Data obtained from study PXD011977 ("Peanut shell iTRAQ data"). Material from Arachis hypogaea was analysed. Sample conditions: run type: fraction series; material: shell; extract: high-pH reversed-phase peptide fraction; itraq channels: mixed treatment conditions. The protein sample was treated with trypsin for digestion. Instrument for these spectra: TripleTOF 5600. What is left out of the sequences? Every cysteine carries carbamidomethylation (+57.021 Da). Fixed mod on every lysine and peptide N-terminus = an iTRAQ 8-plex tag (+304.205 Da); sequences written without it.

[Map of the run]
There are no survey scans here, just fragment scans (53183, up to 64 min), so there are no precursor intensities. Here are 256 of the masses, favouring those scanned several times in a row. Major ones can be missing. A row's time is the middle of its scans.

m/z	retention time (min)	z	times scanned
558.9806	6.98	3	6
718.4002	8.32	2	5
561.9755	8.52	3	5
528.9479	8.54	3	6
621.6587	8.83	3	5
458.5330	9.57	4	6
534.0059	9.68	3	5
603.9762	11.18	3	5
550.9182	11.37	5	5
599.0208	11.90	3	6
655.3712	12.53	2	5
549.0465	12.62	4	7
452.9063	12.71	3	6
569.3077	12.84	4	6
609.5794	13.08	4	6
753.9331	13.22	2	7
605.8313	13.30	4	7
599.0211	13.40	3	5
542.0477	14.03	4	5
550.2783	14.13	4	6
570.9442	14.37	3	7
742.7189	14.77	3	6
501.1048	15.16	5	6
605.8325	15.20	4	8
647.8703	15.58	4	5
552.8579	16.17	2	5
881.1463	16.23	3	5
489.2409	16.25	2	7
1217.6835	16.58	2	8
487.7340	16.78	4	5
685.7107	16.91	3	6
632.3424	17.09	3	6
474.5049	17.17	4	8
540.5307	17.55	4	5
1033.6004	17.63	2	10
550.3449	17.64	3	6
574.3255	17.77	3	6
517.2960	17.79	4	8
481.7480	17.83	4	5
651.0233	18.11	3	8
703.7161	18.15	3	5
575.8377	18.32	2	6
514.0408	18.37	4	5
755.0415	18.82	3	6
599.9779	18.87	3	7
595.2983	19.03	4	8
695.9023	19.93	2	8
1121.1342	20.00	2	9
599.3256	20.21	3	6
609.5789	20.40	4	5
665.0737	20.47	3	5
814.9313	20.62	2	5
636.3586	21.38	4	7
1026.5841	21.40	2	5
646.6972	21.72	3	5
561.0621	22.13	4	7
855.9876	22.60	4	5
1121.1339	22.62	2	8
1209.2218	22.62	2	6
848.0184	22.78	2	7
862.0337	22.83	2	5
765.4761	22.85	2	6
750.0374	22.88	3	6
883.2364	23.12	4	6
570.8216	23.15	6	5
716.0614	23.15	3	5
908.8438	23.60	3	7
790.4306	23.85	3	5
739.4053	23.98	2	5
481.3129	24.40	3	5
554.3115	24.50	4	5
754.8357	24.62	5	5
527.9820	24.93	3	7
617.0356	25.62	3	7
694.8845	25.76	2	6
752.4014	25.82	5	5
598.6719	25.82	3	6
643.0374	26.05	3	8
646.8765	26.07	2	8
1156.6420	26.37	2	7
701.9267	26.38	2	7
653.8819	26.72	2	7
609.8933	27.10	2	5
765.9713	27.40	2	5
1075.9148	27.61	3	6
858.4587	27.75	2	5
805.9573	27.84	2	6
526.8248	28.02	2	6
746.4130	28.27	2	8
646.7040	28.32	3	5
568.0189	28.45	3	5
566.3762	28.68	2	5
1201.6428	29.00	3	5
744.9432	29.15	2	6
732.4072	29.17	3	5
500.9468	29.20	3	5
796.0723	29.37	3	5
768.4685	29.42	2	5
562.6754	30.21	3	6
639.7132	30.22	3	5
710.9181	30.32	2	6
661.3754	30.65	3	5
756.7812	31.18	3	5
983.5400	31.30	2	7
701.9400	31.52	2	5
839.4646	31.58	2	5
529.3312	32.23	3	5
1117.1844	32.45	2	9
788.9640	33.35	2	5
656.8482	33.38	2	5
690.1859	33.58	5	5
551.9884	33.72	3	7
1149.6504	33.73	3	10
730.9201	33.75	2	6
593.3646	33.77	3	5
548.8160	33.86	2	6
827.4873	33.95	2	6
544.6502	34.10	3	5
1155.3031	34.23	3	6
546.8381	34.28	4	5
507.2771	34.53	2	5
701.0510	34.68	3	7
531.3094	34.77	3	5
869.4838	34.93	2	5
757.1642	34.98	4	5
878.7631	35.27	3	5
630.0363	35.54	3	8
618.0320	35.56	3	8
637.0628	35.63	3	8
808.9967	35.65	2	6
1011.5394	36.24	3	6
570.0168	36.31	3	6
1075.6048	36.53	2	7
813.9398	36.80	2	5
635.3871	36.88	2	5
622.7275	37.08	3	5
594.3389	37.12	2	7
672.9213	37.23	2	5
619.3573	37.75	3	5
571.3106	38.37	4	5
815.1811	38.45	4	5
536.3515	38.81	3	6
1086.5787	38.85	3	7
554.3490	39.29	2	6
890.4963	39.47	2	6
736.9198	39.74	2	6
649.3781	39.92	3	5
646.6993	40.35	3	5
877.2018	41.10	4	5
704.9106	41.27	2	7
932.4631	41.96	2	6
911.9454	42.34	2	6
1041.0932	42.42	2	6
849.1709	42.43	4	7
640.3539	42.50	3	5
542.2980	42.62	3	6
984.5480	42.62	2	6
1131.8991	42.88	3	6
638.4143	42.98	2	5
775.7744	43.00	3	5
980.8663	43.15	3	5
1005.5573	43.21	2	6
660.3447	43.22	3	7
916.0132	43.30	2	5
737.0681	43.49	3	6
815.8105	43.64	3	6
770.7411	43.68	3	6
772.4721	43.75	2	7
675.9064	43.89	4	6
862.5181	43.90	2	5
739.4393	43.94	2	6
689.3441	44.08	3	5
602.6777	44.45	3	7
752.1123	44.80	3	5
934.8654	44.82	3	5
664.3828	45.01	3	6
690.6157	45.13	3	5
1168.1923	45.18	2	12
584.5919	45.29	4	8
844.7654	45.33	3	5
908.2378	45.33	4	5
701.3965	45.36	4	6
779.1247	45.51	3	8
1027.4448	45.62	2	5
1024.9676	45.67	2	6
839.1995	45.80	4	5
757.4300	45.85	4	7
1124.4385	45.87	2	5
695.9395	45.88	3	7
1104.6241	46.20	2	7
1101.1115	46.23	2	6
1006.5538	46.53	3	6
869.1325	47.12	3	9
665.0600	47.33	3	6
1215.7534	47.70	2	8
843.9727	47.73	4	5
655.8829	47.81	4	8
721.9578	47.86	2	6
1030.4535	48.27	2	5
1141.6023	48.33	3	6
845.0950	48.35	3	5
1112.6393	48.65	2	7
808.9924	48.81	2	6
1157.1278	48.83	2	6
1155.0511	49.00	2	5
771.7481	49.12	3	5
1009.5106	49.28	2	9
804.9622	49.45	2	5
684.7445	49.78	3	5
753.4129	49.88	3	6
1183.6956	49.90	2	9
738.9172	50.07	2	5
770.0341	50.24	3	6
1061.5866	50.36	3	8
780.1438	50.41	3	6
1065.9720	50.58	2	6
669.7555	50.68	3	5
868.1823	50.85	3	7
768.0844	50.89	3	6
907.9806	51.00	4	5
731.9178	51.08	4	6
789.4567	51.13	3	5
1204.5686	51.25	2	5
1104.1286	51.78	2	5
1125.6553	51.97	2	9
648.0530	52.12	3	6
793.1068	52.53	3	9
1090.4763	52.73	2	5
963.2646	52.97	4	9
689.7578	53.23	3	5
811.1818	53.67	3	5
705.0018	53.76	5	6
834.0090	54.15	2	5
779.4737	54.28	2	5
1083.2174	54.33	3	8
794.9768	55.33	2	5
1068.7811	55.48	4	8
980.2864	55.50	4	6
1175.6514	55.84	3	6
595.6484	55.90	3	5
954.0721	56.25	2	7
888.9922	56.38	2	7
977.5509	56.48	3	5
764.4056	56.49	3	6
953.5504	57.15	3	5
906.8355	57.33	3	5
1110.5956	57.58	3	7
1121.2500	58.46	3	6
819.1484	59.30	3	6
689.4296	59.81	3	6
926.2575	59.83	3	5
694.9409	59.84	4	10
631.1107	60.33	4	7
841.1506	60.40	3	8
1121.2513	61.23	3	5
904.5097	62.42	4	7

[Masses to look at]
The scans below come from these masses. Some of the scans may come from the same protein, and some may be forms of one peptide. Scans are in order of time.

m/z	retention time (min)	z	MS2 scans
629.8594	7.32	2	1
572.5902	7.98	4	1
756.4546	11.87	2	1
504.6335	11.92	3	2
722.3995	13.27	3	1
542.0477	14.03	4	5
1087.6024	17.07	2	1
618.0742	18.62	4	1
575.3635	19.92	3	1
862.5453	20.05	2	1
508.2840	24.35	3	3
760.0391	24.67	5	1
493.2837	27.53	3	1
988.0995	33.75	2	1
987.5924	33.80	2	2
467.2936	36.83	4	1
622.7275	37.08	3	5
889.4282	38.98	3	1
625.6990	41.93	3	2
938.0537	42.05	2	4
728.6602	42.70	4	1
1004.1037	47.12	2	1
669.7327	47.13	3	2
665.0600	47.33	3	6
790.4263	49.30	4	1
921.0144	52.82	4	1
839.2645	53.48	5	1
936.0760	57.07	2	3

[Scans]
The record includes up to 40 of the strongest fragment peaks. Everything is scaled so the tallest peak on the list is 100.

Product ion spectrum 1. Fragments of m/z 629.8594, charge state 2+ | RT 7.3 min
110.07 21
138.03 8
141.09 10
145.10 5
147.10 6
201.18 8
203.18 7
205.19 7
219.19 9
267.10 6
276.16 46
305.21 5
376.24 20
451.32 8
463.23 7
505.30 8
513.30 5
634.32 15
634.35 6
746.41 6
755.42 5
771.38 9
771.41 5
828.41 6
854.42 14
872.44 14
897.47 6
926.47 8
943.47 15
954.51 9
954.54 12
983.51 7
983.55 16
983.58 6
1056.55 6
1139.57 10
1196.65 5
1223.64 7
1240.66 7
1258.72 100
Peptide: AHIEIDTR (confidence 0.98)
Source protein: Ureidoglycolate hydrolase (Ahy_B09g097930, A0A444XQR9)
Identified fragments: 276.16 y2, 746.41 y6, 376.24 b1, 513.30 b2, 755.42 b4, 983.55 b6

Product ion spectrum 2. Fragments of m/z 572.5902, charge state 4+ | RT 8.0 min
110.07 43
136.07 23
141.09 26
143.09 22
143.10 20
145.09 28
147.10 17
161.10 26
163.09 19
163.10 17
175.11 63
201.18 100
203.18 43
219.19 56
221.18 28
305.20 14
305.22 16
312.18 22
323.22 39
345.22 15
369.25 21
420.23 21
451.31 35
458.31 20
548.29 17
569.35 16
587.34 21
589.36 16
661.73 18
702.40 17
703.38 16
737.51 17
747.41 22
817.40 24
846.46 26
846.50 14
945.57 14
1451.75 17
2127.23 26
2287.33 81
Peptide: KVSDKDDEGIIR (confidence 0.90)
Source protein: a variant or close relative of Protein argonaute (Ahy_A04g021608, A0A445DKX9)
Identified fragments: 458.31 y4, 587.34 y5, 817.40 y7, 1451.75 y10, 737.51 b1, 2287.33 p

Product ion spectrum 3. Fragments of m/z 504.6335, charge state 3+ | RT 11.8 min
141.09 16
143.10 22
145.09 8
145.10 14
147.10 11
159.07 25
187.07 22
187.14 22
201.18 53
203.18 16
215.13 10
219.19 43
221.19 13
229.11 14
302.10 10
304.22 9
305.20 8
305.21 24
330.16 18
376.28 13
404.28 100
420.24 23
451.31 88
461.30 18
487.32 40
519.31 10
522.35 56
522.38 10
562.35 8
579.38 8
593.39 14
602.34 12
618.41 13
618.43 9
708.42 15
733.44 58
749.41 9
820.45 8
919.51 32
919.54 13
Peptide: VTLDADAAK (confidence 0.99)
Source protein: Transmembrane 9 superfamily member (Ahy_B09g095194, A0A444XD67)
Identified fragments: 451.31 y1, 522.35 y2, 593.39 y3, 708.42 y4, 404.28 b1, 618.41 b3, 733.44 b4, 919.51 b6, 487.32 b2-H2O, 376.28 a1, 302.10 DAD internal, 330.16 TLD internal

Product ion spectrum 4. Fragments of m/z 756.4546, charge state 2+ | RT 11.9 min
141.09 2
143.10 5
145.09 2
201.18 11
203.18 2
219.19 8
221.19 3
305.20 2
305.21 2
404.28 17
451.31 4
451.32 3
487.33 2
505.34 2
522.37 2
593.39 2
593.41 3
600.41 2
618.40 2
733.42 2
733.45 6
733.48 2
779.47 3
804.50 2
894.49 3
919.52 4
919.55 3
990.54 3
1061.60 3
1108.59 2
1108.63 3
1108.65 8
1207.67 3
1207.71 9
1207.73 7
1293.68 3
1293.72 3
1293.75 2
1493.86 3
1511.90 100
The same neutral mass as scan 3, in a different charge state and at about the same time. Recurring here: that scan's b1, b3, b4, b6, y1 and y3.
Peptide: VTLDADAAK (confidence 0.99)
Source protein: Transmembrane 9 superfamily member (Ahy_B09g095194, A0A444XD67)
Identified fragments: 451.32 y1, 593.39 y3, 779.47 y5, 894.49 y6, 1108.63 y8, 404.28 b1, 505.34 b2, 618.40 b3, 733.45 b4, 919.52 b6, 990.54 b7, 1061.60 b8, 487.33 b2-H2O, 600.41 b3-H2O, 1511.90 p

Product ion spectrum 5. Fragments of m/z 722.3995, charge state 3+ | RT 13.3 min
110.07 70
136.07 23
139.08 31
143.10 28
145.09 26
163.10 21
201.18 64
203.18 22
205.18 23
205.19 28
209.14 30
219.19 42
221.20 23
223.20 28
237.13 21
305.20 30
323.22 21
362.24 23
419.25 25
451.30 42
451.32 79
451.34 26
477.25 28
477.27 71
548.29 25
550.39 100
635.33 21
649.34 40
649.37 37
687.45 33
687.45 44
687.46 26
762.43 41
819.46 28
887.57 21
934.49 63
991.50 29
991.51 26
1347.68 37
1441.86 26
Peptide: GDATLGDGASESLHVK (confidence 0.99)
Source protein: Fructose-bisphosphate aldolase (Ahy_B06g083092, A0A444YP93)
Identified fragments: 451.32 y1, 550.39 y2, 687.45 y3, 887.57 y5, 362.24 b1, 477.27 b2, 548.29 b3, 649.34 b4, 762.43 b5, 819.46 b6, 934.49 b7, 991.50 b8

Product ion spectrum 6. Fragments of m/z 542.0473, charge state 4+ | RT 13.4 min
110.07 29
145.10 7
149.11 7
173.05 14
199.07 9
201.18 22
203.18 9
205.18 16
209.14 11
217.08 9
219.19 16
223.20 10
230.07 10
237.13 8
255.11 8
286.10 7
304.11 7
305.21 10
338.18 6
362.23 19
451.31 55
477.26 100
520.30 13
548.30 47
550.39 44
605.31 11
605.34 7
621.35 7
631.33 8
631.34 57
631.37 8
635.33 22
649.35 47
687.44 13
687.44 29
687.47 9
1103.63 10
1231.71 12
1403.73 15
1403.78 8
Same neutral mass as scan 5, at another charge and at about the same time. Shared peaks include that scan's b1, b2, b3, b4, y1, y2 and y3.
Peptide: GDATLGDGASESLHVK (confidence 0.99)
Source protein: Fructose-bisphosphate aldolase (Ahy_B06g083092, A0A444YP93)
Identified fragments: 451.31 y1, 550.39 y2, 687.44 y3, 1103.63 y7, 1231.71 y9, 1403.73 y11, 362.23 b1, 477.26 b2, 548.30 b3, 649.35 b4, 631.34 b4-H2O, 520.30 a3, 237.13 HV internal, 286.10 SES-H2O internal, 304.11 SES internal, 338.18 SLH internal

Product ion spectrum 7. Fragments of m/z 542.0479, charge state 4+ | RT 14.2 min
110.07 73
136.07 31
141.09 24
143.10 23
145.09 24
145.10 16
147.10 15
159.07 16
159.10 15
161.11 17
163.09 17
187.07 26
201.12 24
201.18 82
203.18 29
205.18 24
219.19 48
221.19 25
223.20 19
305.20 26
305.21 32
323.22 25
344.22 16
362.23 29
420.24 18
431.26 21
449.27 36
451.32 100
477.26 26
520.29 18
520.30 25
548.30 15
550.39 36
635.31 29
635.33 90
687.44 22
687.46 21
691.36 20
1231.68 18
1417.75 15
The same precursor as scan 6. Shared peaks include scan 6's b1, b2, b3, y1, y2, y3 and y9.
Peptide: GDATLGDGASESLHVK (confidence 0.90)
Source protein: Fructose-bisphosphate aldolase (Ahy_B06g083092, A0A444YP93)
Identified fragments: 451.32 y1, 550.39 y2, 687.44 y3, 1231.68 y9, 362.23 b1, 477.26 b2, 548.30 b3, 449.27 a2, 520.30 a3

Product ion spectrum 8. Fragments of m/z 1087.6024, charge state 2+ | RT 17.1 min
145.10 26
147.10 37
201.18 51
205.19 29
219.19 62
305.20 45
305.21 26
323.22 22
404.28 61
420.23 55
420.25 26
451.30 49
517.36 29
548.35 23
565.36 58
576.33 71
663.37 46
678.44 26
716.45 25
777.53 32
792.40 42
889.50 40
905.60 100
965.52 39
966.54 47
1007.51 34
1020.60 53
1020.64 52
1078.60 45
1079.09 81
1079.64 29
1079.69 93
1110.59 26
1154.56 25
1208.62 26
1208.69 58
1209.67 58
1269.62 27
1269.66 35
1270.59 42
Peptide: DGVSESQFNQVLNK selected as M+1 (confidence 0.45) / DGVSESQFN[+0.9840]QVLNK (confidence 0.30) / DGVSESQFNQ[+0.9840]VLNK (confidence 0.15)
Source protein: Protein argonaute (Ahy_A04g021608, A0A445DKX9)
Identified fragments, taking the likeliest candidate: 565.36 y2, 678.44 y3, 777.53 y4, 420.23 b1, 576.33 b3, 663.37 b4, 792.40 b5, 1007.51 b7, 1154.56 b8, 548.35 a3, 305.21 whole tag

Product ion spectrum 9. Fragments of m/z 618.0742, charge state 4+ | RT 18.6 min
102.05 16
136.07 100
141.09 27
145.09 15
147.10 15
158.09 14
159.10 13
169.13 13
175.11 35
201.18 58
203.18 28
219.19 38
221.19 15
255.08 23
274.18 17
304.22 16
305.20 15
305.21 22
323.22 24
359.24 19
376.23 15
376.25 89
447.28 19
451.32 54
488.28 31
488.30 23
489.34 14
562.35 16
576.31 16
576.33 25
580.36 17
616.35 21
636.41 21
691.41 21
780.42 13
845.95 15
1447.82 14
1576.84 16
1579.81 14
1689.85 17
Peptide: AISN[+0.9840]ALRGEETENYQEAIR (confidence 0.20) / AISNALRGEETEN[+0.9840]YQEAIR (confidence 0.15) / AISNALRGEETENYQEAIR selected as M+1 (confidence 0.10)
Source protein: a variant or close relative of Protein argonaute (Ahy_A04g021608, A0A445DKX9), if the peptide is right
Identified fragments, taking the likeliest candidate: 359.24 y3, 488.28 y4, 616.35 y5, 376.25 b1, 489.34 b2, 691.41 b4, 1576.84 b12, 845.95 b13^2+, 158.09 y1-NH3, 1689.85 y14-H2O, 305.21 whole tag

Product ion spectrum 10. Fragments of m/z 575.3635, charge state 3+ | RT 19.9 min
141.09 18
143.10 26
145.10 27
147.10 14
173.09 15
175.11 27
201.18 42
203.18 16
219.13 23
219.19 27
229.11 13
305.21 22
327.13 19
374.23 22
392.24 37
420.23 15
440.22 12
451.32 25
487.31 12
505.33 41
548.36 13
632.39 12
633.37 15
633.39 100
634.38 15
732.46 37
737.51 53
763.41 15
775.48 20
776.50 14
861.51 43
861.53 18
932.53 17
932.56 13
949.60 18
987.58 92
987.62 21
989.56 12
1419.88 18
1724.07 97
Peptide: KPDNIIIFR (confidence 0.90)
Source protein: Protein argonaute (Ahy_A04g021608, A0A445DKX9)
Identified fragments: 548.36 y4, 775.48 y6, 987.58 y8, 737.51 b1, 949.60 b3, 932.56 b3-NH3, 1724.07 p

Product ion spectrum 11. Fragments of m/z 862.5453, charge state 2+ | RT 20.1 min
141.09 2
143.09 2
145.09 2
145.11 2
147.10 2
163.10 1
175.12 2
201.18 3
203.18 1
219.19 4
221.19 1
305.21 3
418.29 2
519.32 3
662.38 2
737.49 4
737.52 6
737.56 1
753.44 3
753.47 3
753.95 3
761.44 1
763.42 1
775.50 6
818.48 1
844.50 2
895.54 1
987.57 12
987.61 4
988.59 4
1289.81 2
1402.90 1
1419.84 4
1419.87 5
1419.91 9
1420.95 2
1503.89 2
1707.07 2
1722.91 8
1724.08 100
Peptide: KPDNIIIFR (confidence 0.90)
Source protein: Protein argonaute (Ahy_A04g021608, A0A445DKX9)
Identified fragments: 775.50 y6, 987.57 y8, 737.52 b1, 1289.81 b6, 1402.90 b7, 1724.08 p

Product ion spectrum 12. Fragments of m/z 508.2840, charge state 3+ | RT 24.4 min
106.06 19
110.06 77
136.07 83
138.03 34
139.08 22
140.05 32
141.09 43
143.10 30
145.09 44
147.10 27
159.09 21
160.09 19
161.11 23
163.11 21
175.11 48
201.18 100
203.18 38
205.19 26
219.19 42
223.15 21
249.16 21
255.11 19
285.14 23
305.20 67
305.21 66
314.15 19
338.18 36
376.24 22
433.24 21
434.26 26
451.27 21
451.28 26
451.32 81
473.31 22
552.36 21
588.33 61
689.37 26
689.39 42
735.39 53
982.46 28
Peptide: PASEVFHLYR (confidence 0.80)
Source protein: phosphoribosylformylglycinamidine synthase (Ahy_A08g040231, A0A445BYL8), if the peptide is right
Identified fragments: 338.18 y2, 451.27 y3, 588.33 y4, 735.39 y5, 473.31 b2, 689.37 b4

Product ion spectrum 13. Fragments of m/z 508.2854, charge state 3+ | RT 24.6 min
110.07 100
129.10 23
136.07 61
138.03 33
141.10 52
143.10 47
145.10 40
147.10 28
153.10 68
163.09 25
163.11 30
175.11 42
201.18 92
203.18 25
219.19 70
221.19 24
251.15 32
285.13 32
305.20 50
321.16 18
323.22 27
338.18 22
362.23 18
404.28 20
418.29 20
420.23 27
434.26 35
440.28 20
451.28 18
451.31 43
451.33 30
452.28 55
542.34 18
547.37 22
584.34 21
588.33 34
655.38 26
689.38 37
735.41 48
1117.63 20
Peptide: PASEVFHLYR (confidence 0.45)
Source protein: phosphoribosylformylglycinamidine synthase (Ahy_A08g040231, A0A445BYL8), if the peptide is right
Identified fragments: 338.18 y2, 588.33 y4, 689.38 b4, 321.16 y2-NH3

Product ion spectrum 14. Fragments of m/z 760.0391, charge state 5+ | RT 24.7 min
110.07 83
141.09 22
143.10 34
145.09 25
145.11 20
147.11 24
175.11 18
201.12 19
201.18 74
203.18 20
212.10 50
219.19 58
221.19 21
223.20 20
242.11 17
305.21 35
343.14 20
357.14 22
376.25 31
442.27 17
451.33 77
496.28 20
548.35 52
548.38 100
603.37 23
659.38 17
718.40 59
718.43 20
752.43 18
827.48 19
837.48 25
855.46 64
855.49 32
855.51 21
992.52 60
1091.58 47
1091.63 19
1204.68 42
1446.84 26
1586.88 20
Peptide: ALNDHHVLLEGTLLKPNMVTPGSDSPK (confidence 0.99)
Source protein: Fructose-bisphosphate aldolase (Ahy_B06g083092, A0A444YP93)
Identified fragments: 451.33 y1, 548.38 y2, 837.48 y5, 496.28 y7^2+, 376.25 b1, 603.37 b3, 718.40 b4, 855.46 b5, 992.52 b6, 1091.58 b7, 1204.68 b8, 659.38 b9^2+, 752.43 b11^2+, 1586.88 b12-H2O, 212.10 PN internal, 343.14 PNM internal

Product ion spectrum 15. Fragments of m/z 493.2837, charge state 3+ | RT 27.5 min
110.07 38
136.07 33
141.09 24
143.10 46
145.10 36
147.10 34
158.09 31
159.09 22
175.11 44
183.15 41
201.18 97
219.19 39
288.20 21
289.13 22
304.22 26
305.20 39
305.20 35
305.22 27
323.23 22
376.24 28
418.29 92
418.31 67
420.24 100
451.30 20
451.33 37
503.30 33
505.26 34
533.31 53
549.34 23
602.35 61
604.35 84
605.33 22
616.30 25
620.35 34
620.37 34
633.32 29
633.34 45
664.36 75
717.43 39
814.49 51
Peptide: LMDPITTNLR (confidence 0.99)
Source protein: Uncharacterized protein (Ahy_A01g003836, A0A445EU15)
Identified fragments: 288.20 y2, 503.30 y4, 604.35 y5, 717.43 y6, 814.49 y7, 418.29 b1, 549.34 b2, 664.36 b3

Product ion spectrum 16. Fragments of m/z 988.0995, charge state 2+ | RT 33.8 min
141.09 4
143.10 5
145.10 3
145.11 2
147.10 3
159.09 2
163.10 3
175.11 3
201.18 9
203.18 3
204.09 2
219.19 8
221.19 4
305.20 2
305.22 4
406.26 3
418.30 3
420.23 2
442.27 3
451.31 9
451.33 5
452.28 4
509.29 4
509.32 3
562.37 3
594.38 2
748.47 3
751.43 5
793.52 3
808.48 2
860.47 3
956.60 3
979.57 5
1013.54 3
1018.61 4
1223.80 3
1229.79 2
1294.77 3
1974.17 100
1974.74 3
Peptide: FGIEGPIYLTQK selected as M+1 (confidence 0.65)
Source protein: Uncharacterized protein (Ahy_A01g003836, A0A445EU15), if the peptide is right
Identified fragments: 451.31 y1, 793.52 y4, 452.28 b1, 751.43 b4, 1018.61 b7, 594.38 a3

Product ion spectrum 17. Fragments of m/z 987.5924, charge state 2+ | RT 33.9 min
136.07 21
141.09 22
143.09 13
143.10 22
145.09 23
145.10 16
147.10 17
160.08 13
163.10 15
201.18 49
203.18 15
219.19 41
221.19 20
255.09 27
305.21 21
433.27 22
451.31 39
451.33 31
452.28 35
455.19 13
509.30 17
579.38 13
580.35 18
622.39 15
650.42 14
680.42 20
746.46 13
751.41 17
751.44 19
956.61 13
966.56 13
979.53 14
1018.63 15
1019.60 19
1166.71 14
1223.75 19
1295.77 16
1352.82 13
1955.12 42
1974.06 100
Peptide: FGIEGPIYLTQK (confidence 0.99)
Source protein: Uncharacterized protein (Ahy_A01g003836, A0A445EU15)
Identified fragments: 451.31 y1, 579.38 y2, 680.42 y3, 1166.71 y7, 1223.75 y8, 452.28 b1, 509.30 b2, 622.39 b3, 751.44 b4

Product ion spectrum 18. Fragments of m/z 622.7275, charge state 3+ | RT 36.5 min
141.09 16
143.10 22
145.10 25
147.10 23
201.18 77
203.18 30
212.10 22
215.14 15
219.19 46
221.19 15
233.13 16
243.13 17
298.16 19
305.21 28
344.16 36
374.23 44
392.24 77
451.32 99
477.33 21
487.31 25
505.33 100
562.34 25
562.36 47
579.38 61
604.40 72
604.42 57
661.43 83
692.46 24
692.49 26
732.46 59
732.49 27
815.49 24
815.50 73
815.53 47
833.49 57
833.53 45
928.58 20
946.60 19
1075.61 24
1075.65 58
Peptide: SIVGATLEVIQK (confidence 0.99)
Source protein: Large ribosomal subunit protein eL24 (Ahy_A06g028332, A0A445CQX6)
Identified fragments: 451.32 y1, 579.38 y2, 692.46 y3, 392.24 b1, 505.33 b2, 604.40 b3, 661.43 b4, 732.46 b5, 833.49 b6, 946.60 b7, 1075.61 b8, 562.36 y2-NH3, 487.31 b2-H2O, 815.49 b6-H2O, 928.58 b7-H2O, 477.33 a2, 215.14 TL internal, 243.13 LE internal

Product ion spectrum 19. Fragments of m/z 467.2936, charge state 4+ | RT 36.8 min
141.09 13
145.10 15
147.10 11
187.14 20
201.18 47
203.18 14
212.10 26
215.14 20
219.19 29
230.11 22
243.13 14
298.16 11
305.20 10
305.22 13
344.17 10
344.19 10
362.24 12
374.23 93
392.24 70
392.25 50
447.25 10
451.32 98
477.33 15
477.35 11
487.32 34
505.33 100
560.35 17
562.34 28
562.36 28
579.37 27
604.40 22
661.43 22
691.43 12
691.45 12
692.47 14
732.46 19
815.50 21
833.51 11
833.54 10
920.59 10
Same neutral mass as scan 18, in a different charge state and at about the same time. The peaks in common include scan 18's b1, b2, b3, b4, b5, b6, y1 and y2.
Peptide: SIVGATLEVIQK (confidence 0.99)
Source protein: Large ribosomal subunit protein eL24 (Ahy_A06g028332, A0A445CQX6)
Identified fragments: 451.32 y1, 579.37 y2, 392.24 b1, 505.33 b2, 604.40 b3, 661.43 b4, 732.46 b5, 833.51 b6, 562.34 y2-NH3, 487.32 b2-H2O, 815.50 b6-H2O, 477.33 a2, 215.14 TL internal

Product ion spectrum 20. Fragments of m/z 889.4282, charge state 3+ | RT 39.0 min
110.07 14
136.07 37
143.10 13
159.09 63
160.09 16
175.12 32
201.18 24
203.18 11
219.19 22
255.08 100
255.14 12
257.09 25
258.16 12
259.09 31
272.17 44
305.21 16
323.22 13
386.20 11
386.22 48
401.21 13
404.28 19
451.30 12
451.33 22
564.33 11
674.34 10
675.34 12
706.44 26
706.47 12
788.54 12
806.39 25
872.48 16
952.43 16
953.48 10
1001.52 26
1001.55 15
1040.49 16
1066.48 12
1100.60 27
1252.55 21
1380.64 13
Peptide: SGGSEDDNGEQWVEVVSWEPR (confidence 0.90)
Source protein: procollagen-proline 4-dioxygenase (Ahy_Scaffold1g107160, A0A444WUM2)
Identified fragments: 674.34 y5, 872.48 y7, 1001.52 y8, 1100.60 y9, 952.43 b7, 1066.48 b8, 1252.55 b10

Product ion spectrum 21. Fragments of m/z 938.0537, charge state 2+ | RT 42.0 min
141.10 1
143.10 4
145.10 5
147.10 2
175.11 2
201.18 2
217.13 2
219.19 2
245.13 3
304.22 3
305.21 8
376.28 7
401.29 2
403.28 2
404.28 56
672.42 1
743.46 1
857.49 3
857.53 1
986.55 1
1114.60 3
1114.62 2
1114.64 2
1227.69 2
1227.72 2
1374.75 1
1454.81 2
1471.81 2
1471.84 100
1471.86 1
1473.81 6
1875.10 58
Peptide: VPFIQENAAAELLR (confidence 0.90)
Source protein: phosphoribosylformylglycinamidine synthase (Ahy_A08g040231, A0A445BYL8)
Identified fragments: 401.29 y3, 672.42 y6, 743.46 y7, 857.49 y8, 986.55 y9, 1114.60 y10, 1227.69 y11, 1374.75 y12, 1471.81 y13, 404.28 b1, 1454.81 y13-NH3, 1114.62 b7-H2O, 376.28 a1

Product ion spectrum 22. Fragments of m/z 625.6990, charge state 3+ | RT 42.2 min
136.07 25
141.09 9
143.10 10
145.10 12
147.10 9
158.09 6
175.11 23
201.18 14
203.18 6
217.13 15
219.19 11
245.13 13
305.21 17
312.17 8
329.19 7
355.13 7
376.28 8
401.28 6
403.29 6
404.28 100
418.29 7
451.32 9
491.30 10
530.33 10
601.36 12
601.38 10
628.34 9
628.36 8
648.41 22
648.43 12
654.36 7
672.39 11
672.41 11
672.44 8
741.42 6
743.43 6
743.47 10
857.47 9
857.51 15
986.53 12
Same neutral mass as scan 21, at another charge and at about the same time. Recurring here: scan 21's b1, y3 and y9.
Peptide: VPFIQENAAAELLR (confidence 0.99)
Source protein: phosphoribosylformylglycinamidine synthase (Ahy_A08g040231, A0A445BYL8)
Identified fragments: 175.11 y1, 401.28 y3, 530.33 y4, 601.36 y5, 672.39 y6, 743.43 y7, 857.47 y8, 986.53 y9, 404.28 b1, 648.41 b3, 158.09 y1-NH3, 743.47 b4-H2O, 376.28 a1, 245.13 PF internal, 305.21 whole tag

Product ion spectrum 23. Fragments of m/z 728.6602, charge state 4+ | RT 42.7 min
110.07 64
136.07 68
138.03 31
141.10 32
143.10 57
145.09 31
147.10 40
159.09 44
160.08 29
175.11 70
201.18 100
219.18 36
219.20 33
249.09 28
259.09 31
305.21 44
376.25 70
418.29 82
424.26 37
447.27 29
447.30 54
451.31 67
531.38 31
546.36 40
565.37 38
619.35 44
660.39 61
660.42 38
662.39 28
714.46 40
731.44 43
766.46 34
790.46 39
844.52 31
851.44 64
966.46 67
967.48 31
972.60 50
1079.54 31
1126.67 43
Peptide: no peptide assigned

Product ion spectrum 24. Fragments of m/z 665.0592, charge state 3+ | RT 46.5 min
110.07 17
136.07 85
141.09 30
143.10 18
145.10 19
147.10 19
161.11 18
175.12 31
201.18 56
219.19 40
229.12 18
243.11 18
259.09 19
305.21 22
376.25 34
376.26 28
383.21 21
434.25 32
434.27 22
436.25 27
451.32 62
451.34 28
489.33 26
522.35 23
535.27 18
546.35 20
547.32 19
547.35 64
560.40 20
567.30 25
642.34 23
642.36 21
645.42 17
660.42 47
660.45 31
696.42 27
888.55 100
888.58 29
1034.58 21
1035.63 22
Peptide: ELLLDFYVSSAK (confidence 0.99)
Source protein: a variant or close relative of Protein argonaute (Ahy_A04g021608, A0A445DKX9)
Identified fragments: 451.32 y1, 522.35 y2, 696.42 y4, 434.25 b1, 660.42 b3, 888.55 b5, 305.21 whole tag

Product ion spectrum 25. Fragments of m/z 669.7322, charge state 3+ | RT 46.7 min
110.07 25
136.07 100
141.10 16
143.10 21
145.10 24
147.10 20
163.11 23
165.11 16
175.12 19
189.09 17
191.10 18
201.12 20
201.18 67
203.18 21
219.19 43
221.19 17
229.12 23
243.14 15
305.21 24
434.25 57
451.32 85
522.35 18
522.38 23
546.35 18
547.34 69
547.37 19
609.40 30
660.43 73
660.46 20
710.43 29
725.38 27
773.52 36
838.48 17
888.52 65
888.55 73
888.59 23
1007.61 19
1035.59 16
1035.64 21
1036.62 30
Peptide: ELLLDFYVTSAK (confidence 0.99)
Source protein: Protein argonaute (Ahy_A04g021608, A0A445DKX9)
Identified fragments: 451.32 y1, 522.35 y2, 609.40 y3, 710.43 y4, 434.25 b1, 547.34 b2, 660.43 b3, 773.52 b4, 888.55 b5, 1035.59 b6, 1007.61 a6

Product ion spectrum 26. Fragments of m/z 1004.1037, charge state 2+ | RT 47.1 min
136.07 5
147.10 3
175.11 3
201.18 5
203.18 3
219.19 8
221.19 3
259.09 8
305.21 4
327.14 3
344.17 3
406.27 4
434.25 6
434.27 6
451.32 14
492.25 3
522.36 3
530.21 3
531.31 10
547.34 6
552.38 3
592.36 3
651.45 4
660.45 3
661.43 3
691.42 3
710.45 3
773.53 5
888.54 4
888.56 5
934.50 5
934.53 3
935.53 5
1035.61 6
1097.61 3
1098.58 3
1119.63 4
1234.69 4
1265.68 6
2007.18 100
Same neutral mass as scan 25, at another charge and at about the same time. The peaks in common include that scan's b1, b2, b5, b6, y1 and y2.
Peptide: ELLLDFYVTSAK (confidence 0.99)
Source protein: Protein argonaute (Ahy_A04g021608, A0A445DKX9)
Identified fragments: 451.32 y1, 522.36 y2, 1119.63 y7, 1234.69 y8, 434.25 b1, 547.34 b2, 888.54 b5, 1035.61 b6, 592.36 y3-NH3, 406.27 a1, 305.21 whole tag

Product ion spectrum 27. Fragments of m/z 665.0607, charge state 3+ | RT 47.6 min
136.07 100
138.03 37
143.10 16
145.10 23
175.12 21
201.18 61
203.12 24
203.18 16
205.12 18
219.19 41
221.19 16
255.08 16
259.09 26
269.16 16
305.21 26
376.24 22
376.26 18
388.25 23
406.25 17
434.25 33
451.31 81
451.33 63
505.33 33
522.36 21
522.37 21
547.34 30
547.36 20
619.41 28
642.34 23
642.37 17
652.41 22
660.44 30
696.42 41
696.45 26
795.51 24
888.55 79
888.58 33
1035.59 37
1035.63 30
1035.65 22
Same precursor as scan 24. Recurring here: that scan's b1, b5, y1, y2 and y4.
Peptide: ELLLDFYVSSAK (confidence 0.99)
Source protein: a variant or close relative of Protein argonaute (Ahy_A04g021608, A0A445DKX9)
Identified fragments: 451.33 y1, 522.36 y2, 696.42 y4, 434.25 b1, 547.34 b2, 888.55 b5, 1035.59 b6, 505.33 y2-NH3, 406.25 a1, 305.21 whole tag

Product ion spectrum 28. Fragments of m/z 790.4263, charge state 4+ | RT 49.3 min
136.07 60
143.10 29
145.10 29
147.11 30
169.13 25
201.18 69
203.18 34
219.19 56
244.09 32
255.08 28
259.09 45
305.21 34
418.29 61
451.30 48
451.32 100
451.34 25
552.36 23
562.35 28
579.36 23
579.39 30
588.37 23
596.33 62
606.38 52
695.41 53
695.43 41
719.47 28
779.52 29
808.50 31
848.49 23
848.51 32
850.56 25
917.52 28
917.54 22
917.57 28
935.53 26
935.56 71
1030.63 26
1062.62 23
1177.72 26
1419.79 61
Peptide: SFGVIANSFYELEPVYADHYTK (confidence 0.60)
Source protein: Glycosyltransferase (Ahy_B02g057758, A0A445ACV5), if the peptide is right
Identified fragments: 451.32 y1, 552.36 y2, 596.33 b3, 695.41 b4, 808.50 b5, 305.21 whole tag

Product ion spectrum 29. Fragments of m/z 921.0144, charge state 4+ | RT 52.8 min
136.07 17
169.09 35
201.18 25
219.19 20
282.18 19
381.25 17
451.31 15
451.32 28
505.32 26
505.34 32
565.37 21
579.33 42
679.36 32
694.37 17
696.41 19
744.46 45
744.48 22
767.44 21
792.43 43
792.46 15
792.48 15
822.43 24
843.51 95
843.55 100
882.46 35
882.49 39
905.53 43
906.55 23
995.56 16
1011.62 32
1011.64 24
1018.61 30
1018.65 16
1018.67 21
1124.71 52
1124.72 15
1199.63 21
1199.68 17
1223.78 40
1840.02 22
Peptide: TVPAAVPAIVFLSGGQSEEEATLNLN[+0.9840]AMNK (confidence 0.85)
Source protein: Fructose-bisphosphate aldolase (Ahy_B06g083092, A0A444YP93)
Identified fragments: 451.32 y1, 565.37 y2, 696.41 y3, 767.44 y4, 882.46 y5, 995.56 y6, 505.32 b2, 744.46 b5, 843.51 b6, 1011.62 b8, 1124.71 b9, 1223.78 b10, 381.25 VPAI internal

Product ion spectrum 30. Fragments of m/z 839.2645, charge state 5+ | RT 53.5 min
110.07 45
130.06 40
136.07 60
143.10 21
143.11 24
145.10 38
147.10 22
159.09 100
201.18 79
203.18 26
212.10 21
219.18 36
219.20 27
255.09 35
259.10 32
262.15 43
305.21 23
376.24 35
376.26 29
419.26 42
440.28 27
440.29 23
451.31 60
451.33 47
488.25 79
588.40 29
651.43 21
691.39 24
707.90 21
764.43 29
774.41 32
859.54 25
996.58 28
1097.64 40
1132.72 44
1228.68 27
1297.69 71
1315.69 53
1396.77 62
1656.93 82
Peptide: AIVVGDHTMSVLEIWGAEYQEQDAILVKPESR (confidence 0.90)
Source protein: phosphoribosylformylglycinamidine synthase (Ahy_A08g040231, A0A445BYL8)
Identified fragments: 262.15 y2, 488.25 y4, 376.24 b1, 588.40 b3, 996.58 b7, 1097.64 b8, 1228.68 b9, 1315.69 b10, 707.90 b11^2+, 764.43 b12^2+, 1656.93 b13, 1297.69 b10-H2O, 1396.77 b11-H2O, 305.21 whole tag

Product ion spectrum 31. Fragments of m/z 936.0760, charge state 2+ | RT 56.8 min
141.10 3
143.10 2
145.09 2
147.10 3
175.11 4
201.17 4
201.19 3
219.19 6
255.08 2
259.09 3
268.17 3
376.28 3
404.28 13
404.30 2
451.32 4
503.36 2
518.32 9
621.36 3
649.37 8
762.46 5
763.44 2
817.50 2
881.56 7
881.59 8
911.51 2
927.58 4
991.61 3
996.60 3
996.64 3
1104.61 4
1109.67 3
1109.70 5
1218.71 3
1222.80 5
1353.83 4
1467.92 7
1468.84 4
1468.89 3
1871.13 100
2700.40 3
Peptide: VNMILDNLPVAVLR (confidence 0.99)
Source protein: Transmembrane 9 superfamily member (Ahy_B09g095194, A0A444XD67)
Identified fragments: 881.56 y8, 996.60 y9, 1109.67 y10, 1353.83 y12, 404.28 b1, 518.32 b2, 649.37 b3, 762.46 b4, 1104.61 b7, 376.28 a1, 1871.13 p

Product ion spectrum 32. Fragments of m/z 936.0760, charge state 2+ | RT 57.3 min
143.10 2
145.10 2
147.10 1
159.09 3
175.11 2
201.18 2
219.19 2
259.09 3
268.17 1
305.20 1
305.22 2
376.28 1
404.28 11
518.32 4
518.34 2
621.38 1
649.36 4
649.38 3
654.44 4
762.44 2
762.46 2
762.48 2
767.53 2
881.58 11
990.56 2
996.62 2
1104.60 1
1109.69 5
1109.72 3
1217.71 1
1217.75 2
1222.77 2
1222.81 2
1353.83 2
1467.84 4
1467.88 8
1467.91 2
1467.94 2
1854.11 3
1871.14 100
The same precursor as scan 31. Shared peaks include scan 31's b1, b2, b3, b7 and y10.
Peptide: VNMILDNLPVAVLR (confidence 0.99)
Source protein: Transmembrane 9 superfamily member (Ahy_B09g095194, A0A444XD67)
Identified fragments: 654.44 y6, 1109.69 y10, 1222.77 y11, 1467.84 y13, 404.28 b1, 518.32 b2, 649.36 b3, 762.44 b4, 990.56 b6, 1104.60 b7, 1217.71 b8, 376.28 a1, 621.38 a3, 268.17 PVA internal, 305.22 whole tag

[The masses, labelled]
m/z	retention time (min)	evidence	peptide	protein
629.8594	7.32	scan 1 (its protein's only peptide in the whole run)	AHIEIDTR	Ureidoglycolate hydrolase (A0A444XQR9) (rests on one peptide)
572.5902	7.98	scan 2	KVSDKDDEGIIR	a variant or close relative of Protein argonaute (A0A445DKX9)
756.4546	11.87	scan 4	VTLDADAAK	Transmembrane 9 superfamily member (A0A444XD67)
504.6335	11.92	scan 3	VTLDADAAK	Transmembrane 9 superfamily member (A0A444XD67)
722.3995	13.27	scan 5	GDATLGDGASESLHVK	Fructose-bisphosphate aldolase (A0A444YP93)
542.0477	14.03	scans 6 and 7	GDATLGDGASESLHVK	Fructose-bisphosphate aldolase (A0A444YP93)
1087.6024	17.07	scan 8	DGVSESQFNQVLNK selected as M+1 (modification uncertain)	Protein argonaute (A0A445DKX9)
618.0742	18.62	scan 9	AISN[+0.9840]ALRGEETENYQEAIR (only a guess)	a variant or close relative of Protein argonaute (A0A445DKX9), if the peptide is right
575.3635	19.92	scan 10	KPDNIIIFR	Protein argonaute (A0A445DKX9)
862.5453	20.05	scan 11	KPDNIIIFR	Protein argonaute (A0A445DKX9)
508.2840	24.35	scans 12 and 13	PASEVFHLYR (uncertain)	phosphoribosylformylglycinamidine synthase (A0A445BYL8), if the peptide is right
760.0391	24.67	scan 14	ALNDHHVLLEGTLLKPNMVTPGSDSPK	Fructose-bisphosphate aldolase (A0A444YP93)
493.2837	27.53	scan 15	LMDPITTNLR	Uncharacterized protein (A0A445EU15)
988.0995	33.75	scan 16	FGIEGPIYLTQK selected as M+1 (uncertain)	Uncharacterized protein (A0A445EU15), if the peptide is right
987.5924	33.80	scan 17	FGIEGPIYLTQK	Uncharacterized protein (A0A445EU15)
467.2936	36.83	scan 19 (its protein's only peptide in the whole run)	SIVGATLEVIQK	Large ribosomal subunit protein eL24 (A0A445CQX6) (rests on one peptide)
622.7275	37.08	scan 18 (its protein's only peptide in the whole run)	SIVGATLEVIQK	Large ribosomal subunit protein eL24 (A0A445CQX6) (rests on one peptide)
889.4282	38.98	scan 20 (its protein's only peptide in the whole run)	SGGSEDDNGEQWVEVVSWEPR	procollagen-proline 4-dioxygenase (A0A444WUM2) (rests on one peptide)
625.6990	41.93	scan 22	VPFIQENAAAELLR	phosphoribosylformylglycinamidine synthase (A0A445BYL8)
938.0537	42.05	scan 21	VPFIQENAAAELLR	phosphoribosylformylglycinamidine synthase (A0A445BYL8)
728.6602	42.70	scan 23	unassigned	-
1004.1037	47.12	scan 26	ELLLDFYVTSAK	Protein argonaute (A0A445DKX9)
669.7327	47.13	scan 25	ELLLDFYVTSAK	Protein argonaute (A0A445DKX9)
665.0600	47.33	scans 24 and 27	ELLLDFYVSSAK	a variant or close relative of Protein argonaute (A0A445DKX9)
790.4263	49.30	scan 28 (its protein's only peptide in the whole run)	SFGVIANSFYELEPVYADHYTK (uncertain)	Glycosyltransferase (A0A445ACV5), if the peptide is right (rests on one peptide)
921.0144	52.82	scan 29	TVPAAVPAIVFLSGGQSEEEATLNLN[+0.9840]AMNK	Fructose-bisphosphate aldolase (A0A444YP93)
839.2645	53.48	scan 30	AIVVGDHTMSVLEIWGAEYQEQDAILVKPESR	phosphoribosylformylglycinamidine synthase (A0A445BYL8)
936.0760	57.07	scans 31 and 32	VNMILDNLPVAVLR	Transmembrane 9 superfamily member (A0A444XD67)

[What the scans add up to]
- Scans 2, 8, 10, 11, 24, 25, 26 and 27: 5 peptides of Protein argonaute (Ahy_A04g021608, A0A445DKX9) or of its close relatives. Scan 9 may belong here too.
- Scans 3, 4, 31 and 32: 2 peptides of Transmembrane 9 superfamily member (Ahy_B09g095194, A0A444XD67). These scans cover residues 193-201 and 213-226 of its 724 residues.
- Scans 5, 6, 7, 14 and 29: 3 peptides of Fructose-bisphosphate aldolase (Ahy_B06g083092, A0A444YP93). These scans cover residues 211-237, 254-283 and 339-354 of its 358 residues.
- Scans 15 and 17: 2 peptides of Uncharacterized protein (Ahy_A01g003836, A0A445EU15). These scans cover residues 637-646 and 899-910 of its 963 residues. Scan 16 may belong here too.
- Scans 21, 22 and 30: 2 peptides of phosphoribosylformylglycinamidine synthase (Ahy_A08g040231, A0A445BYL8). These scans cover residues 135-148 and 666-697 of its 1448 residues. Scans 12 and 13 may belong here too.